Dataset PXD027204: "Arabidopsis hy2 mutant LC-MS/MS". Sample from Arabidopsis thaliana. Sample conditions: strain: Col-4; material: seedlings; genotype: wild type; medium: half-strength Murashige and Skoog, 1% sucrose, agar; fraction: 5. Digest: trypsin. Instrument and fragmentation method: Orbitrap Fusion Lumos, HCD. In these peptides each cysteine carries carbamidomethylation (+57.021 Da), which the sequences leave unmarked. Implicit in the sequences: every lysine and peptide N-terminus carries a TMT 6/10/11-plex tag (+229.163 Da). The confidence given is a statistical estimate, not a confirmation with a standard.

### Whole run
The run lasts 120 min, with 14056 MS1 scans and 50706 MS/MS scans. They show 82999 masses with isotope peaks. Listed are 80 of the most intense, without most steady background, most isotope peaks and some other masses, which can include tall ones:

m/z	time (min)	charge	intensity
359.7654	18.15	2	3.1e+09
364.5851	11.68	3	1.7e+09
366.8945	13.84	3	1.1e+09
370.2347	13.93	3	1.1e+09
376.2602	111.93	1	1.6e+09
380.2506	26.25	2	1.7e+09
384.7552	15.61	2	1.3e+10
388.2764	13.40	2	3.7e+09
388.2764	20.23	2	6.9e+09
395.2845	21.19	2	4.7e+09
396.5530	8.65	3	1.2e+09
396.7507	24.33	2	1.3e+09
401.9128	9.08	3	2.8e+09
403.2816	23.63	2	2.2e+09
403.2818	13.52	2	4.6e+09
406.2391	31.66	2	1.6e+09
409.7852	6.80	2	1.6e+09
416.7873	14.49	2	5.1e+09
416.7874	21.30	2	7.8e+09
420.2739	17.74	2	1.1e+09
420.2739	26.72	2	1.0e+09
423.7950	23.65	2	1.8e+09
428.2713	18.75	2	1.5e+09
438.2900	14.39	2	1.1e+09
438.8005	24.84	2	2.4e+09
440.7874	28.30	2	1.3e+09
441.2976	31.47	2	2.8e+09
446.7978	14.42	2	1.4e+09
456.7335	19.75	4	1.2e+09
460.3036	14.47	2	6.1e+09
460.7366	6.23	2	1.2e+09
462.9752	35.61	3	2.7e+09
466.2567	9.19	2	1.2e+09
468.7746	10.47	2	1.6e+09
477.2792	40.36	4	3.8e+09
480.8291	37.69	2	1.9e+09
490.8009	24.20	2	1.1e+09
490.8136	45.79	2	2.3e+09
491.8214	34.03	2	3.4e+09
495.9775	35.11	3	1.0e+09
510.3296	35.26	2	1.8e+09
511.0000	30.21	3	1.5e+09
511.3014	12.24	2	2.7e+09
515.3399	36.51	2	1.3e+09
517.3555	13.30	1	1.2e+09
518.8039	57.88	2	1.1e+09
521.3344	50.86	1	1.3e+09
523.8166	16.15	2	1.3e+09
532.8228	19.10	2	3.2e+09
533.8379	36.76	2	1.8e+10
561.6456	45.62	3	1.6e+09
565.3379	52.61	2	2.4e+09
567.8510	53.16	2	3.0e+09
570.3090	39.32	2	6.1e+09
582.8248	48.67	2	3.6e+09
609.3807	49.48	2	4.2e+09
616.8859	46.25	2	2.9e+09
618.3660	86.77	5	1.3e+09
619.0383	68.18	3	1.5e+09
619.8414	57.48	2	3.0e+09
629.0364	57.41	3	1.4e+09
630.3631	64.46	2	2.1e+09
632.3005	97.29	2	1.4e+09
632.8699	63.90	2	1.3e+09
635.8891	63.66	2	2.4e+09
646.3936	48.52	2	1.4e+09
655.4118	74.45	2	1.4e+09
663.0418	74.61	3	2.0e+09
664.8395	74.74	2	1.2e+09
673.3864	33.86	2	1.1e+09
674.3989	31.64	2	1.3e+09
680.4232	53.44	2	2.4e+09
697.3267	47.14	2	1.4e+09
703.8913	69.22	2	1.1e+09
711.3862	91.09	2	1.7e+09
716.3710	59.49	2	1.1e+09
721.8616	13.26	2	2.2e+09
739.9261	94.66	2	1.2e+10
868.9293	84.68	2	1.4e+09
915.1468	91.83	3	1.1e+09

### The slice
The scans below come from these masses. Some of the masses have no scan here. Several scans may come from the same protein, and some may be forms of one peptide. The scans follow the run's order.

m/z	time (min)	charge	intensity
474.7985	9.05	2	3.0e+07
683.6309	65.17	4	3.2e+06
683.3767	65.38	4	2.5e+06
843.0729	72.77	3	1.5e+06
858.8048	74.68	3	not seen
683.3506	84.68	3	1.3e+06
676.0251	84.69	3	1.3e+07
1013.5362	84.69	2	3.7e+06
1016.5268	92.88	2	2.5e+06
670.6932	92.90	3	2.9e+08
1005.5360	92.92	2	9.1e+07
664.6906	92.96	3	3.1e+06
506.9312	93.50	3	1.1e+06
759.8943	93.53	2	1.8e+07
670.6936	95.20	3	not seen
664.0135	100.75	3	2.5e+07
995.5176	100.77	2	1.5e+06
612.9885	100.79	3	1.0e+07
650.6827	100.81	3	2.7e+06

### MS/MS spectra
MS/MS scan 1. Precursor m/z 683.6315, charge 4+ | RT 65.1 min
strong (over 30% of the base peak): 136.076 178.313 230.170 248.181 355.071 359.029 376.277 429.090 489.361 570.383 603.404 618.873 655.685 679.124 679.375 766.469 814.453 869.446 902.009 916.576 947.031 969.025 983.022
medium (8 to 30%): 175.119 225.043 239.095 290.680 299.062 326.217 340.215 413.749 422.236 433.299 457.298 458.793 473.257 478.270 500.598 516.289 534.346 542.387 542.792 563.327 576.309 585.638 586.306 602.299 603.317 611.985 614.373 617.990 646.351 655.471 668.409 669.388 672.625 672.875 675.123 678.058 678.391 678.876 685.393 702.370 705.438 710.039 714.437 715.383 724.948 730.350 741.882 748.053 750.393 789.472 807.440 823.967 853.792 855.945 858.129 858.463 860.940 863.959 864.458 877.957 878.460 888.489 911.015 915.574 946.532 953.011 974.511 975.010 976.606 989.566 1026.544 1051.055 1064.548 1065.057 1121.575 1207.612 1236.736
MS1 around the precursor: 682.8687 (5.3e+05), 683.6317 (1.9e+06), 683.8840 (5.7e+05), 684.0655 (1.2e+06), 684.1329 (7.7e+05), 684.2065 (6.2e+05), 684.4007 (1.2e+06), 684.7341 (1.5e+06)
Leading candidate: RGHVFEEMQRPGTPLYNIK at M+1 (99%)
What each peak is: y_1+ at 376.28, y_3+ at 603.40, parent-NH3++++ iso1 at 679.38, parent-NH3++++ at 679.12, y_4+ at 766.47, y_2+ at 489.36, b_15++ at 983.02, tag ion at 230.17, Y immonium at 136.08, b_15+++ at 655.69, b_13-NH3++ at 869.45, b_13++ iso1 at 878.46, b_17+++ at 748.05, b_16+++ at 710.04, y_15++ at 1026.54, b_17++ at 1121.58, y_14++ at 953.01, b_16++ iso1 at 1065.06, b_6++ at 478.27, b_7++ at 542.79, y_13++ at 888.49, y_12++ at 823.97, b_15-NH3++ iso1 at 975.01, b_13++ at 877.96, y_6+ at 976.61, b_4++ at 340.22, b_13+++ at 585.64, b_10-NH3++ at 741.88, b_10+++ at 500.60, b_3++ at 290.68, b_15-NH3++ at 974.51, b_14+++ at 617.99, parent-H2O++++ at 678.88, b_16++ at 1064.55, b_5++ at 413.75, b_10++ at 750.39, b_3-NH3+ at 563.33

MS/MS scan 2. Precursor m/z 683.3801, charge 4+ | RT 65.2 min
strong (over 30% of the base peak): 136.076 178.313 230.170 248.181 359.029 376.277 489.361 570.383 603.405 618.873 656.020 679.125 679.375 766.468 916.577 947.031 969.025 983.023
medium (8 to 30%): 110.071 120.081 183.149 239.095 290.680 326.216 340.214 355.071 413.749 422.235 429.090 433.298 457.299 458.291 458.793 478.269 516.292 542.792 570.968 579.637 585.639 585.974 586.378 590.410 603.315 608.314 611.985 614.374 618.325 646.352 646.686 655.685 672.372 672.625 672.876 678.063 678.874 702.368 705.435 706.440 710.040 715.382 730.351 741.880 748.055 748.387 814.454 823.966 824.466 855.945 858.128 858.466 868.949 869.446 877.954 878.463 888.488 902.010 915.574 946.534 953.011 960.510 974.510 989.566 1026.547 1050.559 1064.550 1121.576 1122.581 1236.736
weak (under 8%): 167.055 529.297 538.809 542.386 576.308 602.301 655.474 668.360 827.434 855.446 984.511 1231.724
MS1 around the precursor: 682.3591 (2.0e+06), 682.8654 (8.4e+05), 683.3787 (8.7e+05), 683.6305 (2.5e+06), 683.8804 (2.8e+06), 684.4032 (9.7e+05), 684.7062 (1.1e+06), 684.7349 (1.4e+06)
Leading candidate: RGHVFEEMQRPGTPLYNIK (99%)
What each peak is: y_1+ at 376.28, parent-NH3++++ at 679.13, y_3+ at 603.41, parent-NH3++++ iso1 at 679.38, b_15++ at 983.02, tag ion at 230.17, y_4+ at 766.47, y_2+ at 489.36, b_15+++ iso1 at 656.02, Y immonium at 136.08, b_15+++ at 655.69, b_17+++ iso1 at 748.39, b_13-NH3++ at 869.45, y_15++ at 1026.55, b_16+++ at 710.04, y_14++ at 953.01, b_13++ iso1 at 878.46, b_13+++ iso1 at 585.97, b_3++ at 290.68, b_17+++ at 748.06, b_15-NH3++ at 974.51, b_13-H2O++ at 868.95, b_10-NH3++ at 741.88, y_13++ at 888.49, b_7++ at 542.79, y_3-NH3+ at 586.38, b_6++ at 478.27, y_12++ iso1 at 824.47, F immonium at 120.08, b_13+++ at 585.64, b_8++ at 608.31, b_4++ at 340.21, b_5++ at 413.75, b_13++ at 877.95, H immonium at 110.07, y_12++ at 823.97, parent-H2O++++ at 678.87, b_17++ at 1121.58, b_16++ at 1064.55, y_9+ at 1231.72, b_12++ at 827.43

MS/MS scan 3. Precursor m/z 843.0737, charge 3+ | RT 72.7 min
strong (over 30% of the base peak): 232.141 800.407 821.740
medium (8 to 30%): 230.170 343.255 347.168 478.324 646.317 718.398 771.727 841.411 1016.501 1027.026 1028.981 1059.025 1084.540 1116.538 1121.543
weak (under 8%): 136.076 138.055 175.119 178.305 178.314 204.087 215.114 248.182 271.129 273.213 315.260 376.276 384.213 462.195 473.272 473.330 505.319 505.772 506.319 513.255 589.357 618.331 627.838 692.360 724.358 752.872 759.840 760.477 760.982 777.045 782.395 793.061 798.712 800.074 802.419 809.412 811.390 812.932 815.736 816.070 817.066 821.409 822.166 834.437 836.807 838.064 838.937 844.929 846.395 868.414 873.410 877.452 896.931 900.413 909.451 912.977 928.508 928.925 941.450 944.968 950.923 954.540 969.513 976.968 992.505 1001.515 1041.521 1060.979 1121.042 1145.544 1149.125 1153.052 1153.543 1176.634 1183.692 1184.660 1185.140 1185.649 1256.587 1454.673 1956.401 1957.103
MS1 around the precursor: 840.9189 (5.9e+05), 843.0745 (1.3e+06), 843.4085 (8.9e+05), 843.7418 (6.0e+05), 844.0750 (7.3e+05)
Leading candidate: LYM[+15.9949]EARPM[+15.9949]EEGLAEAIDDGR (99%)
What each peak is: parent-CH4SO+++ at 821.74, y_2+ at 232.14, tag ion at 230.17, y_3+ at 347.17, b_12++ at 841.41, a_2+ at 478.32, b_1+ at 343.26, b_4-CH4SO+ at 718.40, y_10+ at 1016.50, y_6+ at 646.32, y_14-CH4SO+ at 1454.67, y_11+ at 1145.54, y_16++ at 873.41, y_8+ at 846.40, y_1+ at 175.12, b_2+ at 506.32, a_1+ at 315.26, b_6-NH3+ at 992.51, y_17-H2O++ at 928.93, b_4+ at 782.40, b_14++ at 941.45, y_4+ at 462.20, y_2-NH3+ at 215.11, b_15++ at 976.97, b_13-NH3++ at 868.41, Y immonium at 136.08, y_14++ at 759.84, b_3-CH4SO+ at 589.36, y_12-H2O+ at 1256.59

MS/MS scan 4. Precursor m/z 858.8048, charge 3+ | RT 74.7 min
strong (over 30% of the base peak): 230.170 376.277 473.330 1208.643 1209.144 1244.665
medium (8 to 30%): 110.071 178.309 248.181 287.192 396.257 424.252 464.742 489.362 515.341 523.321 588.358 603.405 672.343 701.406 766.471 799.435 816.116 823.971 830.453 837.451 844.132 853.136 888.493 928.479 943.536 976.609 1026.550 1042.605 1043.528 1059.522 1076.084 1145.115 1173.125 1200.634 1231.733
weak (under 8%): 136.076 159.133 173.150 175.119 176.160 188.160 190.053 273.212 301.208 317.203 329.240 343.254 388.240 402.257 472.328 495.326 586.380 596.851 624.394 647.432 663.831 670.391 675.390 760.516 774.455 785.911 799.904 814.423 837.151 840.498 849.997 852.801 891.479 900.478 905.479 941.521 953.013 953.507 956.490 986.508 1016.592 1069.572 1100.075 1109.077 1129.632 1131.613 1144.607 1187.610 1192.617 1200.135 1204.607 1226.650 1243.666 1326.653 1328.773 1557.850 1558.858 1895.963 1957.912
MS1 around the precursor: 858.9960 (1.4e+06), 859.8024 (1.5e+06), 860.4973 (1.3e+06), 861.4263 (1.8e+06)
Compared with scan 2, the neutral mass is about 156.10 Da lighter. The peaks in common include scan 2's y_2+, y_3+, y_4+, y_9+, y_12++, y_13++, y_14++ and y_15++. Shifted by that mass, divided by the ion's charge: scan 2's b_7++ to 464.74 (b_6++ here), b_13++ to 799.90 (b_12++ here), b_16++ to 986.51 (b_15++ here), b_17++ to 1043.53 (b_16++ here).
Leading candidate: GHVFEEMQRPGTPLYNIK (99%)
What each peak is: tag ion at 230.17, y_1+ at 376.28, y_9+ at 1231.73, y_6+ at 976.61, y_15++ at 1026.55, b_3+ at 523.32, b_2+ at 424.25, parent-NH3+++ at 853.14, y_12++ at 823.97, b_1+ at 287.19, y_13++ at 888.49, b_16++ at 1043.53, y_4+ at 766.47, b_6+ at 928.48, b_6++ at 464.74, y_2+ at 489.36, b_5+ at 799.44, y_17++ iso1 at 1145.12, H immonium at 110.07, y_16++ at 1076.08, y_3+ at 603.41, b_9++ at 672.34, a_2+ at 396.26, b_7+ at 1059.52, a_3+ at 495.33, parent-H2O+++ at 852.80, b_9-NH3+ at 1326.65, y_3-NH3+ at 586.38, b_4+ at 670.39, y_17++ at 1144.61, b_17++ at 1100.08, b_9-NH3++ at 663.83, Y immonium at 136.08, y_14++ iso1 at 953.51, a_6+ at 900.48, b_12++ at 799.90, b_15++ at 986.51, y_14++ at 953.01

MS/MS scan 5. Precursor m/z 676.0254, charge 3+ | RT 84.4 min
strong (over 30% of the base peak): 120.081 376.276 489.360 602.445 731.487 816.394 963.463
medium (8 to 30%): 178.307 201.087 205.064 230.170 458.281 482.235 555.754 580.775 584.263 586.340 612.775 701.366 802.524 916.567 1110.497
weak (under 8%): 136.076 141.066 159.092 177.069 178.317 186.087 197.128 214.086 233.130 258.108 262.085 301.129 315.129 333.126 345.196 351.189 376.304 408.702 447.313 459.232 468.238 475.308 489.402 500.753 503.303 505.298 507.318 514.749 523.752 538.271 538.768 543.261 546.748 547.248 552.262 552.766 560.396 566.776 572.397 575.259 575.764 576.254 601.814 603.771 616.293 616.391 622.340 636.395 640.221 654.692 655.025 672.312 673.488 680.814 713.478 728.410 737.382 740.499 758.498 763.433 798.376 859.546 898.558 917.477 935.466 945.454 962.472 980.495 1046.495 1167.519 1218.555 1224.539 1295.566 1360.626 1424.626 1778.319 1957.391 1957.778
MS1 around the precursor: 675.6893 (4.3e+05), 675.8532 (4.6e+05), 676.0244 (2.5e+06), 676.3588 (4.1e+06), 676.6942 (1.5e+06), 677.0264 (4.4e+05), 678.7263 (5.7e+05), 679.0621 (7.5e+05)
Leading candidate: DLQDDFM[+15.9949]GGAEIIK (99%)
What each peak is: y_2+ at 489.36, b_5+ at 816.39, y_1+ at 376.28, b_6+ at 963.46, y_3+ at 602.45, y_4+ at 731.49, F immonium at 120.08, y_7+ at 916.57, b_3+ at 586.34, b_4+ at 701.37, tag ion at 230.17, y_5+ at 802.52, b_7+ at 1110.50, b_2+ at 458.28, AE internal at 201.09, M[+15.9949]G internal at 205.06, b_7-CH4SO+ at 1046.50, M[+15.9949]GG internal at 262.09, a_6+ at 935.47, y_6+ at 859.55, y_4-H2O+ at 713.48, b_6-H2O+ at 945.45, GGAE internal at 315.13, b_11+ at 1424.63, b_9+ at 1224.54, GGA internal at 186.09, b_11-CH4SO+ at 1360.63, b_8+ at 1167.52, parent-CH4SO+++ iso1 at 655.03, GAE internal at 258.11, b_1+ at 345.20, y_7-H2O+ at 898.56, b_5-H2O+ at 798.38, parent-CH4SO+++ at 654.69, M[+15.9949]G-CO internal at 177.07, M[+15.9949]GGA internal at 333.13

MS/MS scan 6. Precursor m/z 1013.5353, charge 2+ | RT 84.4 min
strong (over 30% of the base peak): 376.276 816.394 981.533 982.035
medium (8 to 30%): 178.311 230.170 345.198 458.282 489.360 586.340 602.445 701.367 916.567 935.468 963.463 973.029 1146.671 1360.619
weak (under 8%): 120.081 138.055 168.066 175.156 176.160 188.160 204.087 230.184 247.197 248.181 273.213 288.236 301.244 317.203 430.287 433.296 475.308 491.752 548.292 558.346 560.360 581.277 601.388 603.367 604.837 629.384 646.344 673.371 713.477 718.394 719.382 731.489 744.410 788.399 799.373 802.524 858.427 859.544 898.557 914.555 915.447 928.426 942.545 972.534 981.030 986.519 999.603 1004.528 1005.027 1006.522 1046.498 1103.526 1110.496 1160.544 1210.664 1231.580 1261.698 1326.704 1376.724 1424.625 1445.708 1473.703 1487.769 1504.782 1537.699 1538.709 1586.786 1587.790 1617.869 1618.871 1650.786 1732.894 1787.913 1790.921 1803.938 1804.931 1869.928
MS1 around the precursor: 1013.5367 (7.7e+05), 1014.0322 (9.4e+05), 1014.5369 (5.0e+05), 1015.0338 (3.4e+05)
Same neutral mass as scan 5, in a different charge state and at about the same time. Recurring here: that scan's b_11+, y_1+, y_2+, y_3+, y_4+, y_5+, y_6+ and y_7+.
Leading candidate: DLQDDFM[+15.9949]GGAEIIK (99%)
What each peak is: parent-CH4SO++ iso1 at 982.04, parent-CH4SO++ at 981.53, y_1+ at 376.28, b_5+ at 816.39, tag ion at 230.17, b_4+ at 701.37, b_1+ at 345.20, a_6+ at 935.47, y_2+ at 489.36, y_7+ at 916.57, y_9-CH4SO+ at 1146.67, y_3+ at 602.45, b_6+ at 963.46, b_2+ at 458.28, b_3+ at 586.34, b_11-CH4SO+ at 1360.62, y_8-CH4SO+ at 999.60, y_10-CH4SO+ at 1261.70, parent-NH3++ at 1005.03, a_2+ at 430.29, b_12-CH4SO+ at 1473.70, b_7-CH4SO+ at 1046.50, y_4+ at 731.49, y_6+ at 859.54, y_11-CH4SO+ at 1376.72, b_13-CH4SO+ iso1 at 1587.79, y_5+ at 802.52, b_9-CH4SO+ at 1160.54, parent-H2O++ at 1004.53, b_13-CH4SO+ at 1586.79, a_5+ at 788.40, b_10-CH4SO+ at 1231.58, b_11+ at 1424.63, a_3+ at 558.35, y_12-CH4SO+ at 1504.78, a_4+ at 673.37, b_8-CH4SO+ at 1103.53, y_9+ at 1210.66, b_12+ iso1 at 1538.71, y_13-CH4SO+ iso1 at 1618.87, y_4-H2O+ at 713.48, b_7+ at 1110.50, b_12+ at 1537.70, b_5-NH3+ at 799.37, y_7-H2O+ at 898.56, y_13-CH4SO+ at 1617.87, b_13+ at 1650.79, a_1+ at 317.20, F immonium at 120.08

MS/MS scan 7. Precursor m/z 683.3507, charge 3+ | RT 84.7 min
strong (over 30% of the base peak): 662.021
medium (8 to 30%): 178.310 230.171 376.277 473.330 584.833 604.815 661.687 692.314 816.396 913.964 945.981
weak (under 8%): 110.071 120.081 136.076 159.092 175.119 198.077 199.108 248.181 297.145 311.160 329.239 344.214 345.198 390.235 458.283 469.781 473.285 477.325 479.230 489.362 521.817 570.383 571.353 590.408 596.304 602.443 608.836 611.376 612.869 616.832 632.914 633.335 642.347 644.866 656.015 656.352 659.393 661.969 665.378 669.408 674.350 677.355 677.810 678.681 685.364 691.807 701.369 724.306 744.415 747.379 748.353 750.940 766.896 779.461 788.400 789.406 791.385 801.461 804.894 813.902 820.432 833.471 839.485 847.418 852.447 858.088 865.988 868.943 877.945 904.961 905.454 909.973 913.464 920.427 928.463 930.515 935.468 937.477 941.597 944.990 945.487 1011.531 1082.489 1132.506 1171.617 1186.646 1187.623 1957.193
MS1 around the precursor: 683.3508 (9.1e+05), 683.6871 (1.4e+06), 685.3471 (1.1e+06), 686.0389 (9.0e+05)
Leading candidate: DLQDDFM[+15.9949]GGAEIIK with a sodium ion in place of a proton (+21.982 Da); the site is not settled (40%); alternatively other (60%)
What each peak is: parent-CH4SO+++ at 662.02, tag ion at 230.17, y_9-CH4SO++ at 584.83, b_5+ at 816.40, y_1+ at 376.28, y_10-CH4SO++ at 642.35, b_4+ at 701.37, parent-H2O+++ at 677.36, F immonium at 120.08, y_9++ at 616.83, b_1+ at 345.20, y_2+ at 489.36, y_10++ at 674.35, y_3+ at 602.44, b_2+ at 458.28, a_5+ at 788.40, y_7++ at 469.78

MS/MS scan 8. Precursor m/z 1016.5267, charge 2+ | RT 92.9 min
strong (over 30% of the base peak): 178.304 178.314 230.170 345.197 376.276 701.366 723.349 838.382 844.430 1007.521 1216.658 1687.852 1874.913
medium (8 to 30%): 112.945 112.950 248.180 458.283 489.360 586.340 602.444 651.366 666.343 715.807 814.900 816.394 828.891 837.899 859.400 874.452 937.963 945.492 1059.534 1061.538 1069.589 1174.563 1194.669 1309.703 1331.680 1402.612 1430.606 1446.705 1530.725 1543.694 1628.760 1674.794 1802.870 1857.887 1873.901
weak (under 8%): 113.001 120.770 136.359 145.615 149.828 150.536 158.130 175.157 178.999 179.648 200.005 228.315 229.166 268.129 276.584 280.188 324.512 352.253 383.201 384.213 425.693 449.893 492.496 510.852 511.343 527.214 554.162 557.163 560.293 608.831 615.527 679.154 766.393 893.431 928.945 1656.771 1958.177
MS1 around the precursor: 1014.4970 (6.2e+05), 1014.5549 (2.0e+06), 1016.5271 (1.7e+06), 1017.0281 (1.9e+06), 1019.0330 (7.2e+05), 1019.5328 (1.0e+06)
Against scan 6, this peptide measures about 5.98 Da heavier. Recurring here: scan 6's b_1+, b_2+, b_3+, b_4+, b_5+, y_1+, y_2+ and y_3+. Shifted by that mass: scan 6's b_11+ to 1430.61, b_12+ to 1543.69, b_13+ to 1656.77, y_9+ to 1216.66.
Leading candidate: DLQDDFMGGAEIIK plus a sodium ion in place of a proton (+21.982 Da), site not determined (90%)
What each peak is: y_13++ at 844.43, tag ion at 230.17, y_9+ at 1216.66, y_1+ at 376.28, parent-H2O++ at 1007.52, b_1+ at 345.20, y_13+ at 1687.85, b_4+ at 701.37, y_10+ at 1331.68, b_5+ at 816.39, b_11+ at 1430.61, y_11+ at 1446.71, y_3+ at 602.44, y_8+ at 1069.59, y_2+ at 489.36, a_11+ at 1402.61, b_3+ at 586.34, b_2+ at 458.28, y_10++ at 666.34, b_12+ at 1543.69, b_13+ at 1656.77, y_9++ at 608.83

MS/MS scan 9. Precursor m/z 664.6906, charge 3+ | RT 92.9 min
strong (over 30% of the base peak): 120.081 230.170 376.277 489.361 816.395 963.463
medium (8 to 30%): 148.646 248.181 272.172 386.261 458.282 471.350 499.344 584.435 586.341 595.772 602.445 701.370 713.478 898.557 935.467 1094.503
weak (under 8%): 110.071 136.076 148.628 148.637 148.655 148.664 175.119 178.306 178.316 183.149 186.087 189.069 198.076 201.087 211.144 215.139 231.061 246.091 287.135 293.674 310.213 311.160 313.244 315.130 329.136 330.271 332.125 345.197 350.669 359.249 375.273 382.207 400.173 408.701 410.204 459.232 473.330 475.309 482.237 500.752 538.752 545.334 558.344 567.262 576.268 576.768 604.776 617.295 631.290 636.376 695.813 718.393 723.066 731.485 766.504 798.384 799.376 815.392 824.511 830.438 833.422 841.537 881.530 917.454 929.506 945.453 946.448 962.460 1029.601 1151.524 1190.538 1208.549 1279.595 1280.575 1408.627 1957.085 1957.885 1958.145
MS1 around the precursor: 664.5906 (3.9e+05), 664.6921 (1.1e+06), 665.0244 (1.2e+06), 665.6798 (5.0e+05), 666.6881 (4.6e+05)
Compared with scan 5, this peptide measures about 34.00 Da lighter. Recurring here: scan 5's b_2+, b_3+, b_4+, b_5+, b_6+, y_1+, y_2+ and y_3+.
Leading candidate: DLQDDFMGGAE[-18.0106]IIK (65%); alternatively other (35%)
What each peak is: b_5+ at 816.40, b_6+ at 963.46, tag ion at 230.17, y_1+ at 376.28, F immonium at 120.08, y_2+ at 489.36, y_4+ at 713.48, y_7+ at 898.56, b_3+ at 586.34, b_4+ at 701.37, b_2+ at 458.28, y_3+ at 602.45, b_7+ at 1094.50, y_3-H2O+ at 584.44, y_2-H2O+ at 471.35, a_6+ at 935.47, b_8+ at 1151.52, b_1+ at 345.20, b_9+ at 1208.55, y_6+ at 841.54, b_6-H2O+ iso1 at 946.45, GGA internal at 186.09, b_6-H2O+ at 945.45, y_1-NH3+ at 359.25, y_6-NH3+ at 824.51, b_5-NH3+ at 799.38, DD internal at 231.06, MGG internal at 246.09, y_8+ at 1029.60, b_5-H2O+ at 798.38, y_5-H2O+ at 766.50, b_10+ at 1279.60, MG internal at 189.07, y_7-NH3+ at 881.53, a_3+ at 558.34, b_9-H2O+ at 1190.54

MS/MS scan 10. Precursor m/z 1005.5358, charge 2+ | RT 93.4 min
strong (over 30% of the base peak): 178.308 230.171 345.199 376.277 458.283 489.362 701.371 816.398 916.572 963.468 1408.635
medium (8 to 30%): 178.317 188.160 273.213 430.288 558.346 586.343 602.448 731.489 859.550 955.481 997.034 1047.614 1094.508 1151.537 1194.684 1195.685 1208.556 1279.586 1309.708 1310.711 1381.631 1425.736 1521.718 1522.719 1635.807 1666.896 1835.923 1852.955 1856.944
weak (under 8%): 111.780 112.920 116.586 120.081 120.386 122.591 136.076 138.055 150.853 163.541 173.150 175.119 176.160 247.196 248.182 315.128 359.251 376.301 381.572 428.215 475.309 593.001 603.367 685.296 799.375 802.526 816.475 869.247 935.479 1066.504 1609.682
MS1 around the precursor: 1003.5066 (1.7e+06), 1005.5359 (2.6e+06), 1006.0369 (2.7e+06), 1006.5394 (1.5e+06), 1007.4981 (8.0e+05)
Against scan 5, the neutral mass is about 16.00 Da lighter. Recurring here: that scan's b_6+, y_1+, y_2+, y_3+, y_4+, y_5+, y_6+ and y_7+. Shifted by that mass: that scan's b_7+ to 1094.51, b_8+ to 1151.54, b_9+ to 1208.56, b_11+ to 1408.64.
Leading candidate: DLQDDFMGGAEIIK (99%)
What each peak is: b_5+ at 816.40, y_1+ at 376.28, tag ion at 230.17, b_1+ at 345.20, b_4+ at 701.37, y_2+ at 489.36, b_11+ at 1408.64, b_2+ at 458.28, y_7+ at 916.57, b_6+ at 963.47, parent-NH3++ at 997.03, b_7+ at 1094.51, b_3+ at 586.34, y_3+ at 602.45, y_9+ iso1 at 1195.69, a_2+ at 430.29, y_9+ at 1194.68, b_10+ at 1279.59, y_8+ at 1047.61, y_10+ iso1 at 1310.71, y_10+ at 1309.71, b_9+ at 1208.56, y_4+ at 731.49, b_12+ iso1 at 1522.72, b_12+ at 1521.72, b_8+ at 1151.54, y_6+ at 859.55, a_3+ at 558.35, a_6+ at 935.48, y_5+ at 802.53, b_5-NH3+ at 799.38, F immonium at 120.08, y_1-NH3+ at 359.25

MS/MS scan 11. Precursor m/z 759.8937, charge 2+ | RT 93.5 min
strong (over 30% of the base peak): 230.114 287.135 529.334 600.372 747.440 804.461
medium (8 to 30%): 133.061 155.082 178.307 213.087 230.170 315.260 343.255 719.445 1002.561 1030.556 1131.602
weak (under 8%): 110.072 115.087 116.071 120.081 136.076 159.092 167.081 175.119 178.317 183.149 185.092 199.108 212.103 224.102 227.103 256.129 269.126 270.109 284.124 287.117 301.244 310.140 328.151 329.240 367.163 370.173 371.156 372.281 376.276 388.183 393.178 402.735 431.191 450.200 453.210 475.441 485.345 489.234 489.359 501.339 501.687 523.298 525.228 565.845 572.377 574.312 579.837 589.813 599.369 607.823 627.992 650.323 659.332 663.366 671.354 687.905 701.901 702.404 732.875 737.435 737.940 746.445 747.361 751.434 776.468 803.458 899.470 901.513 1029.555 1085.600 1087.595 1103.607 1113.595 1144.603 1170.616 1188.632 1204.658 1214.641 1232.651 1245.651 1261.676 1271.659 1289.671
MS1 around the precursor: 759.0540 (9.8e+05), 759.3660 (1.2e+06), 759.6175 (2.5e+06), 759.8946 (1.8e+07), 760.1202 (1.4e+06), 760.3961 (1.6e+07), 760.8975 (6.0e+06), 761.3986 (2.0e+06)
Leading candidate: IWAFGPETTGPN (99%)
What each peak is: y_2+ at 230.11, b_5+ at 804.46, b_3+ at 600.37, b_4+ at 747.44, y_3+ at 287.14, b_2+ at 529.33, b_1+ at 343.26, GP internal at 155.08, b_7+ at 1030.56, tag ion at 230.17, y_2-NH3+ at 213.09, a_7+ at 1002.56, a_1+ at 315.26, b_8+ at 1131.60, a_4+ at 719.45, y_1+ at 133.06, b_10+ at 1289.67, a_3+ at 572.38, b_9+ at 1232.65, y_3-NH3+ at 270.11, y_4+ at 388.18, a_8+ at 1103.61, PET-H2O internal at 310.14, PE internal at 227.10, GPE internal at 284.12, b_8-H2O+ at 1113.60, b_10-H2O+ at 1271.66, b_9-H2O+ at 1214.64, F immonium at 120.08, a_9+ at 1204.66, TGP internal at 256.13, PET internal at 328.15, a_10+ at 1261.68, y_2-H2O+ at 212.10, y_3-H2O+ at 269.13, a_2+ at 501.34, PE-CO internal at 199.11, y_4-NH3+ at 371.16, y_4-H2O+ at 370.17, y_5+ at 489.23, a_5+ at 776.47, b_6+ at 901.51, FGPE internal at 431.19, W immonium at 159.09

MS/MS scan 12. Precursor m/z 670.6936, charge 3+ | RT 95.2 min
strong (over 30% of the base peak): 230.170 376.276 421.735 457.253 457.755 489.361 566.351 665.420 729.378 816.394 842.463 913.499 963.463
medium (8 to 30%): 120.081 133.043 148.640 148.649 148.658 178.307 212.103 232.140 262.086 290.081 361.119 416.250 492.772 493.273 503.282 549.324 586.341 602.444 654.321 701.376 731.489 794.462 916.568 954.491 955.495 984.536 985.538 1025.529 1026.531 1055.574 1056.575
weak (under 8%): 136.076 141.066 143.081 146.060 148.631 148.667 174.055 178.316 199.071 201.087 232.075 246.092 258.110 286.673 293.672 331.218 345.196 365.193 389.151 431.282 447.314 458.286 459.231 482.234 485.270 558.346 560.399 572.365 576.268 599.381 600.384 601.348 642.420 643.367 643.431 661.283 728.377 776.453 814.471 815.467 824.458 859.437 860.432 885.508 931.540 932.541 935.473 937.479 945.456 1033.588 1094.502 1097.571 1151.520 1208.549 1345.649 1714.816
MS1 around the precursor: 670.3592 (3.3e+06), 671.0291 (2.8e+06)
Same neutral mass as scan 10, in a different charge state, but 2 min later. Shared peaks include scan 10's b_7+, b_8+, b_9+, y_1+, y_2+, y_3+, y_4+ and y_7+.
Leading candidate: DLQDDFMGGAEIIK (99%)
What each peak is: y_1+ at 376.28, y_2+ at 489.36, b_5+ at 816.39, tag ion at 230.17, b_6+ at 963.46, F immonium at 120.08, y_3+ at 602.44, y_4+ at 731.49, y_7+ at 916.57, b_3+ at 586.34, b_9+ at 1208.55, a_3+ at 558.35, b_7+ at 1094.50, b_1+ at 345.20, b_2+ at 458.29, b_8+ at 1151.52, a_6+ at 935.47, GAE internal at 258.11, b_6-H2O+ at 945.46, MGG internal at 246.09

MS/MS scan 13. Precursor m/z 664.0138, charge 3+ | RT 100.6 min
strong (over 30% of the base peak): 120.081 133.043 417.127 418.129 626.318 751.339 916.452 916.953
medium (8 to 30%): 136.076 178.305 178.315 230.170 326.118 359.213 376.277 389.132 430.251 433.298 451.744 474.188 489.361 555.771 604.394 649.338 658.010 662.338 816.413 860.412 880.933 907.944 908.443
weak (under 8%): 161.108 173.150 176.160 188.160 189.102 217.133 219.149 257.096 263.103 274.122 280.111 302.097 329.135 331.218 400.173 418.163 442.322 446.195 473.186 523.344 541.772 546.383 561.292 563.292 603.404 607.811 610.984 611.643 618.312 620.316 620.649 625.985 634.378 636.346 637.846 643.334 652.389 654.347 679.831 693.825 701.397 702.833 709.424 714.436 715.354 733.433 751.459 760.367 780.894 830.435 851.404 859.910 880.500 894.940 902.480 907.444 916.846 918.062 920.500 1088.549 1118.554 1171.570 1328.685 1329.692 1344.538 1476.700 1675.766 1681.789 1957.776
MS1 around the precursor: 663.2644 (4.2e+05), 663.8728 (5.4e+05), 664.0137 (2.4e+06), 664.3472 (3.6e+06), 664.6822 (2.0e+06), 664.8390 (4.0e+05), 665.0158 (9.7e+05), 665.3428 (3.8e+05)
Leading candidate: EAMTPLSEFEDKL plus a sodium ion in place of a proton (+21.982 Da), site not determined (65%); alternatively other (35%)
What each peak is: F immonium at 120.08, y_2+ at 489.36, tag ion at 230.17, y_12++ at 816.41, parent-H2O+++ at 658.01, b_1+ at 359.21, y_5++ at 451.74, b_4+ at 662.34, b_2+ at 430.25, y_3+ at 604.39, b_3+ at 561.29, a_1+ at 331.22, y_9+ iso1 at 1329.69, y_7+ at 1118.55, y_11++ at 780.89, y_9+ at 1328.69, b_8+ at 1088.55, y_5+ at 902.48, y_8-NH3++ at 607.81

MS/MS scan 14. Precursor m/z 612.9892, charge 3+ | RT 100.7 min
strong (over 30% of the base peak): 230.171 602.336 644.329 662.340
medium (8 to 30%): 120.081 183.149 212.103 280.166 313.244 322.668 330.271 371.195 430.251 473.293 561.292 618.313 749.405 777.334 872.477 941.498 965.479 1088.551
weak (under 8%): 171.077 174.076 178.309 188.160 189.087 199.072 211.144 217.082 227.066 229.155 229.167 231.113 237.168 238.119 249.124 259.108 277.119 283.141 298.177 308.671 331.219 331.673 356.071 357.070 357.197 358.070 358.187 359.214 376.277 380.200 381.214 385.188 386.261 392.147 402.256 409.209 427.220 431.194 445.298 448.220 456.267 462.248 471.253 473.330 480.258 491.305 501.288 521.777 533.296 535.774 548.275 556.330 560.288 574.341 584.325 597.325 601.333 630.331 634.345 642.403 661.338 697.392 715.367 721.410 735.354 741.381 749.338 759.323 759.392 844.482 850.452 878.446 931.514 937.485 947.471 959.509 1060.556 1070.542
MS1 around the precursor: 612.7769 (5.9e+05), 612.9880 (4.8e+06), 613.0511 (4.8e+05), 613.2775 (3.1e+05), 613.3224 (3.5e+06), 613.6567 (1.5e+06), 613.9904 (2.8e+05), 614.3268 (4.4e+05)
Leading candidate: EAMTPLSEFED[-18.0106]K (90%)
What each peak is: b_4+ at 662.34, tag ion at 230.17, y_3+ at 602.34, b_4-H2O+ at 644.33, F immonium at 120.08, b_3+ at 561.29, y_2+ at 473.29, b_6+ at 872.48, PLS-H2O internal at 280.17, b_8+ at 1088.55, y_4+ at 749.41, b_7-H2O+ at 941.50, b_2+ at 430.25, PL-CO internal at 183.15, y_6+ at 965.48, b_7+ at 959.51, y_1+ at 376.28, SE internal at 217.08, a_4+ at 634.35, EF-CO internal at 249.12, a_6+ at 844.48, y_5+ at 878.45, b_8-H2O+ at 1070.54, PLS internal at 298.18, EF internal at 277.12, ED[-18.0106]-CO internal at 199.07, PL internal at 211.14, b_1+ at 359.21, y_3-H2O+ at 584.33, y_7-H2O+ at 1060.56, a_3+ at 533.30, EF-H2O internal at 259.11, SE-CO internal at 189.09, y_2-NH3+ at 456.27, PLSE internal at 427.22, a_2+ at 402.26, y_6-H2O+ at 947.47, b_5-H2O+ at 741.38, b_5+ at 759.39, a_7+ at 931.51, ED[-18.0106] internal at 227.07, a_1+ at 331.22

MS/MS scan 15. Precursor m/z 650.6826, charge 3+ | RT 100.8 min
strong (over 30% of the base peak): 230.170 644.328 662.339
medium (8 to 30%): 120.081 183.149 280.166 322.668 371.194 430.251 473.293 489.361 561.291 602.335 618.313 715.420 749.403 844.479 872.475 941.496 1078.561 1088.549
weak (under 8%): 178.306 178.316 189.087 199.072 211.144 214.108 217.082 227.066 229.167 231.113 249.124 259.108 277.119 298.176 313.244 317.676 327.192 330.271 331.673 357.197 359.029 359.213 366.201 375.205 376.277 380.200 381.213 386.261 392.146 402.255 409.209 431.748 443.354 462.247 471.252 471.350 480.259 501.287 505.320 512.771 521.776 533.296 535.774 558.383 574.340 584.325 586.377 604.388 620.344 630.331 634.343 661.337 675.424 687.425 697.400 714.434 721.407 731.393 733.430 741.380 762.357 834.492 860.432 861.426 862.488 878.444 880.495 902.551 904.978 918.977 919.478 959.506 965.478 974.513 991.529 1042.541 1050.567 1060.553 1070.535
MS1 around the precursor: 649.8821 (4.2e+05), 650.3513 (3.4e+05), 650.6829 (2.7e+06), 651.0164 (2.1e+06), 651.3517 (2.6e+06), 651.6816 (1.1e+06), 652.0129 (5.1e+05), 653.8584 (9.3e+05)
Leading candidate: EAMTPLSEFED[-18.0106]KL (50%); alternatively EAMTPLSEFE[-18.0106]DKL (40%); alternatively other (10%)
The peaks do not settle the modification site.
What each peak is for the leading candidate: b_4+ at 662.34, tag ion at 230.17, b_4-H2O+ at 644.33, b_3+ at 561.29, F immonium at 120.08, b_6+ at 872.48, y_4+ at 715.42, b_8+ at 1088.55, PLS-H2O internal at 280.17, b_2+ at 430.25, y_2+ at 489.36, b_7-H2O+ at 941.50, y_5-H2O+ at 844.48, PL-CO internal at 183.15, y_7+ at 1078.56, a_4+ at 634.34, b_7+ at 959.51, y_3+ at 586.38, y_6+ at 991.53, y_5+ at 862.49, SE internal at 217.08, y_7-H2O+ at 1060.55, b_1+ at 359.21, b_8-H2O+ at 1070.54, PL internal at 211.14, PLS internal at 298.18, EF-CO internal at 249.12, ED[-18.0106]K internal at 584.33, EF internal at 277.12, ED[-18.0106]-CO internal at 199.07, y_6-NH3+ at 974.51, a_3+ at 533.30, b_5-H2O+ at 741.38, FED[-18.0106]K internal at 731.39, EF-H2O internal at 259.11, SE-CO internal at 189.09, y_2-H2O+ at 471.35, y_5++ at 431.75, ED[-18.0106] internal at 227.07, a_2+ at 402.26

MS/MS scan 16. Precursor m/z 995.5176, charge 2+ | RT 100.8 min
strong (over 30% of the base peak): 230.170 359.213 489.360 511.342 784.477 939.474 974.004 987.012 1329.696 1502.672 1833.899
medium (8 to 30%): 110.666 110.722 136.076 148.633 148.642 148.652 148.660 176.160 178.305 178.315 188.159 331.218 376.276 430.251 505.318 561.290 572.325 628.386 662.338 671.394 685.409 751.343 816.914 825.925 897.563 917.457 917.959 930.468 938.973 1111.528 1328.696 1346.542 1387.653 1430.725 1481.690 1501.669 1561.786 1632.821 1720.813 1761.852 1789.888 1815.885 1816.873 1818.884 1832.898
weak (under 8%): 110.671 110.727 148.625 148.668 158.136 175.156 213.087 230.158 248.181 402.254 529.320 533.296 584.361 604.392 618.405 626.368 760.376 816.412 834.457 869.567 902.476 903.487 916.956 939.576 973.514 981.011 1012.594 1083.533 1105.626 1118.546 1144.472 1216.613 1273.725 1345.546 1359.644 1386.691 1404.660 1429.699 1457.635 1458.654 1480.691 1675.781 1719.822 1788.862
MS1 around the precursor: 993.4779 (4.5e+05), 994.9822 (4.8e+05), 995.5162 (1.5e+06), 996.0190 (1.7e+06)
Against scan 14, the neutral mass is about 153.07 Da heavier. The peaks in common include that scan's b_1+, b_2+, b_3+ and b_4+. Shifted by that mass: scan 14's y_2+ to 626.37 (y_3+ here), y_4+ to 902.48 (y_5+ here), y_6+ to 1118.55 (y_7+ here).
Leading candidate: EAMTPLSEFEDKL and a sodium ion in place of a proton (+21.982 Da), position not fixed by the fragments (90%)
What each peak is: tag ion at 230.17, y_2+ at 489.36, b_1+ at 359.21, b_3+ at 561.29, b_2+ at 430.25, b_11+ at 1501.67, a_1+ at 331.22, b_4+ at 662.34, y_9+ at 1328.70, y_3+ at 626.37, y_5+ iso1 at 903.49, y_12++ at 816.41, a_2+ at 402.25, y_5+ at 902.48, y_7+ at 1118.55, a_3+ at 533.30

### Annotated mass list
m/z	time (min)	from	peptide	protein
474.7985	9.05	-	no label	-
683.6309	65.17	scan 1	RGHVFEEMQRPGTPLYNIK at M+1	LOS1
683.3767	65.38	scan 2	RGHVFEEMQRPGTPLYNIK	LOS1
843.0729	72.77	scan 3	LYM[+15.9949]EARPM[+15.9949]EEGLAEAIDDGR	LOS1
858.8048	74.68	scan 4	GHVFEEMQRPGTPLYNIK	LOS1
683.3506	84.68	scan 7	DLQDDFM[+15.9949]GGAEIIK plus a sodium ion in place of a proton (+21.982 Da), site not determined (only a guess)	LOS1, if the peptide is right
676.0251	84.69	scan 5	DLQDDFM[+15.9949]GGAEIIK	LOS1
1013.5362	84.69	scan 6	DLQDDFM[+15.9949]GGAEIIK	LOS1
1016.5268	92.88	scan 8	DLQDDFMGGAEIIK with a sodium ion in place of a proton (+21.982 Da); the site is not settled	LOS1
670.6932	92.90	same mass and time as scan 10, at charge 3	DLQDDFMGGAEIIK	LOS1
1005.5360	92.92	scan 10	DLQDDFMGGAEIIK	LOS1
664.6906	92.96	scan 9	DLQDDFMGGAE[-18.0106]IIK (uncertain)	LOS1, if the peptide is right
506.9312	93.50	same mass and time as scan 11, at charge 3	IWAFGPETTGPN	LOS1
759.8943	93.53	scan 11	IWAFGPETTGPN	LOS1
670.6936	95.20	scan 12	DLQDDFMGGAEIIK	LOS1
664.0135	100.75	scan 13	EAMTPLSEFEDKL plus a sodium ion in place of a proton (+21.982 Da), site not determined (uncertain)	LOS1, if the peptide is right
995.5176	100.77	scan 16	EAMTPLSEFEDKL with a sodium ion in place of a proton (+21.982 Da) (unlocalised)	LOS1
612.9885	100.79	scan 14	EAMTPLSEFED[-18.0106]K	LOS1
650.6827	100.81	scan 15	EAMTPLSEFED[-18.0106]KL (site uncertain)	LOS1

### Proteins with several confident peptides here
- Scans 1, 2, 3, 4, 5, 6, 8, 10, 11, 12, 14, 15 and 16: 7 peptides of Elongation factor 2 (LOS1, Q9ASR1). These scans cover residues 544-557, 587-606, 634-645, 752-770 and 831-843 of its 843 residues. Scans 7, 9 and 13 may belong here too.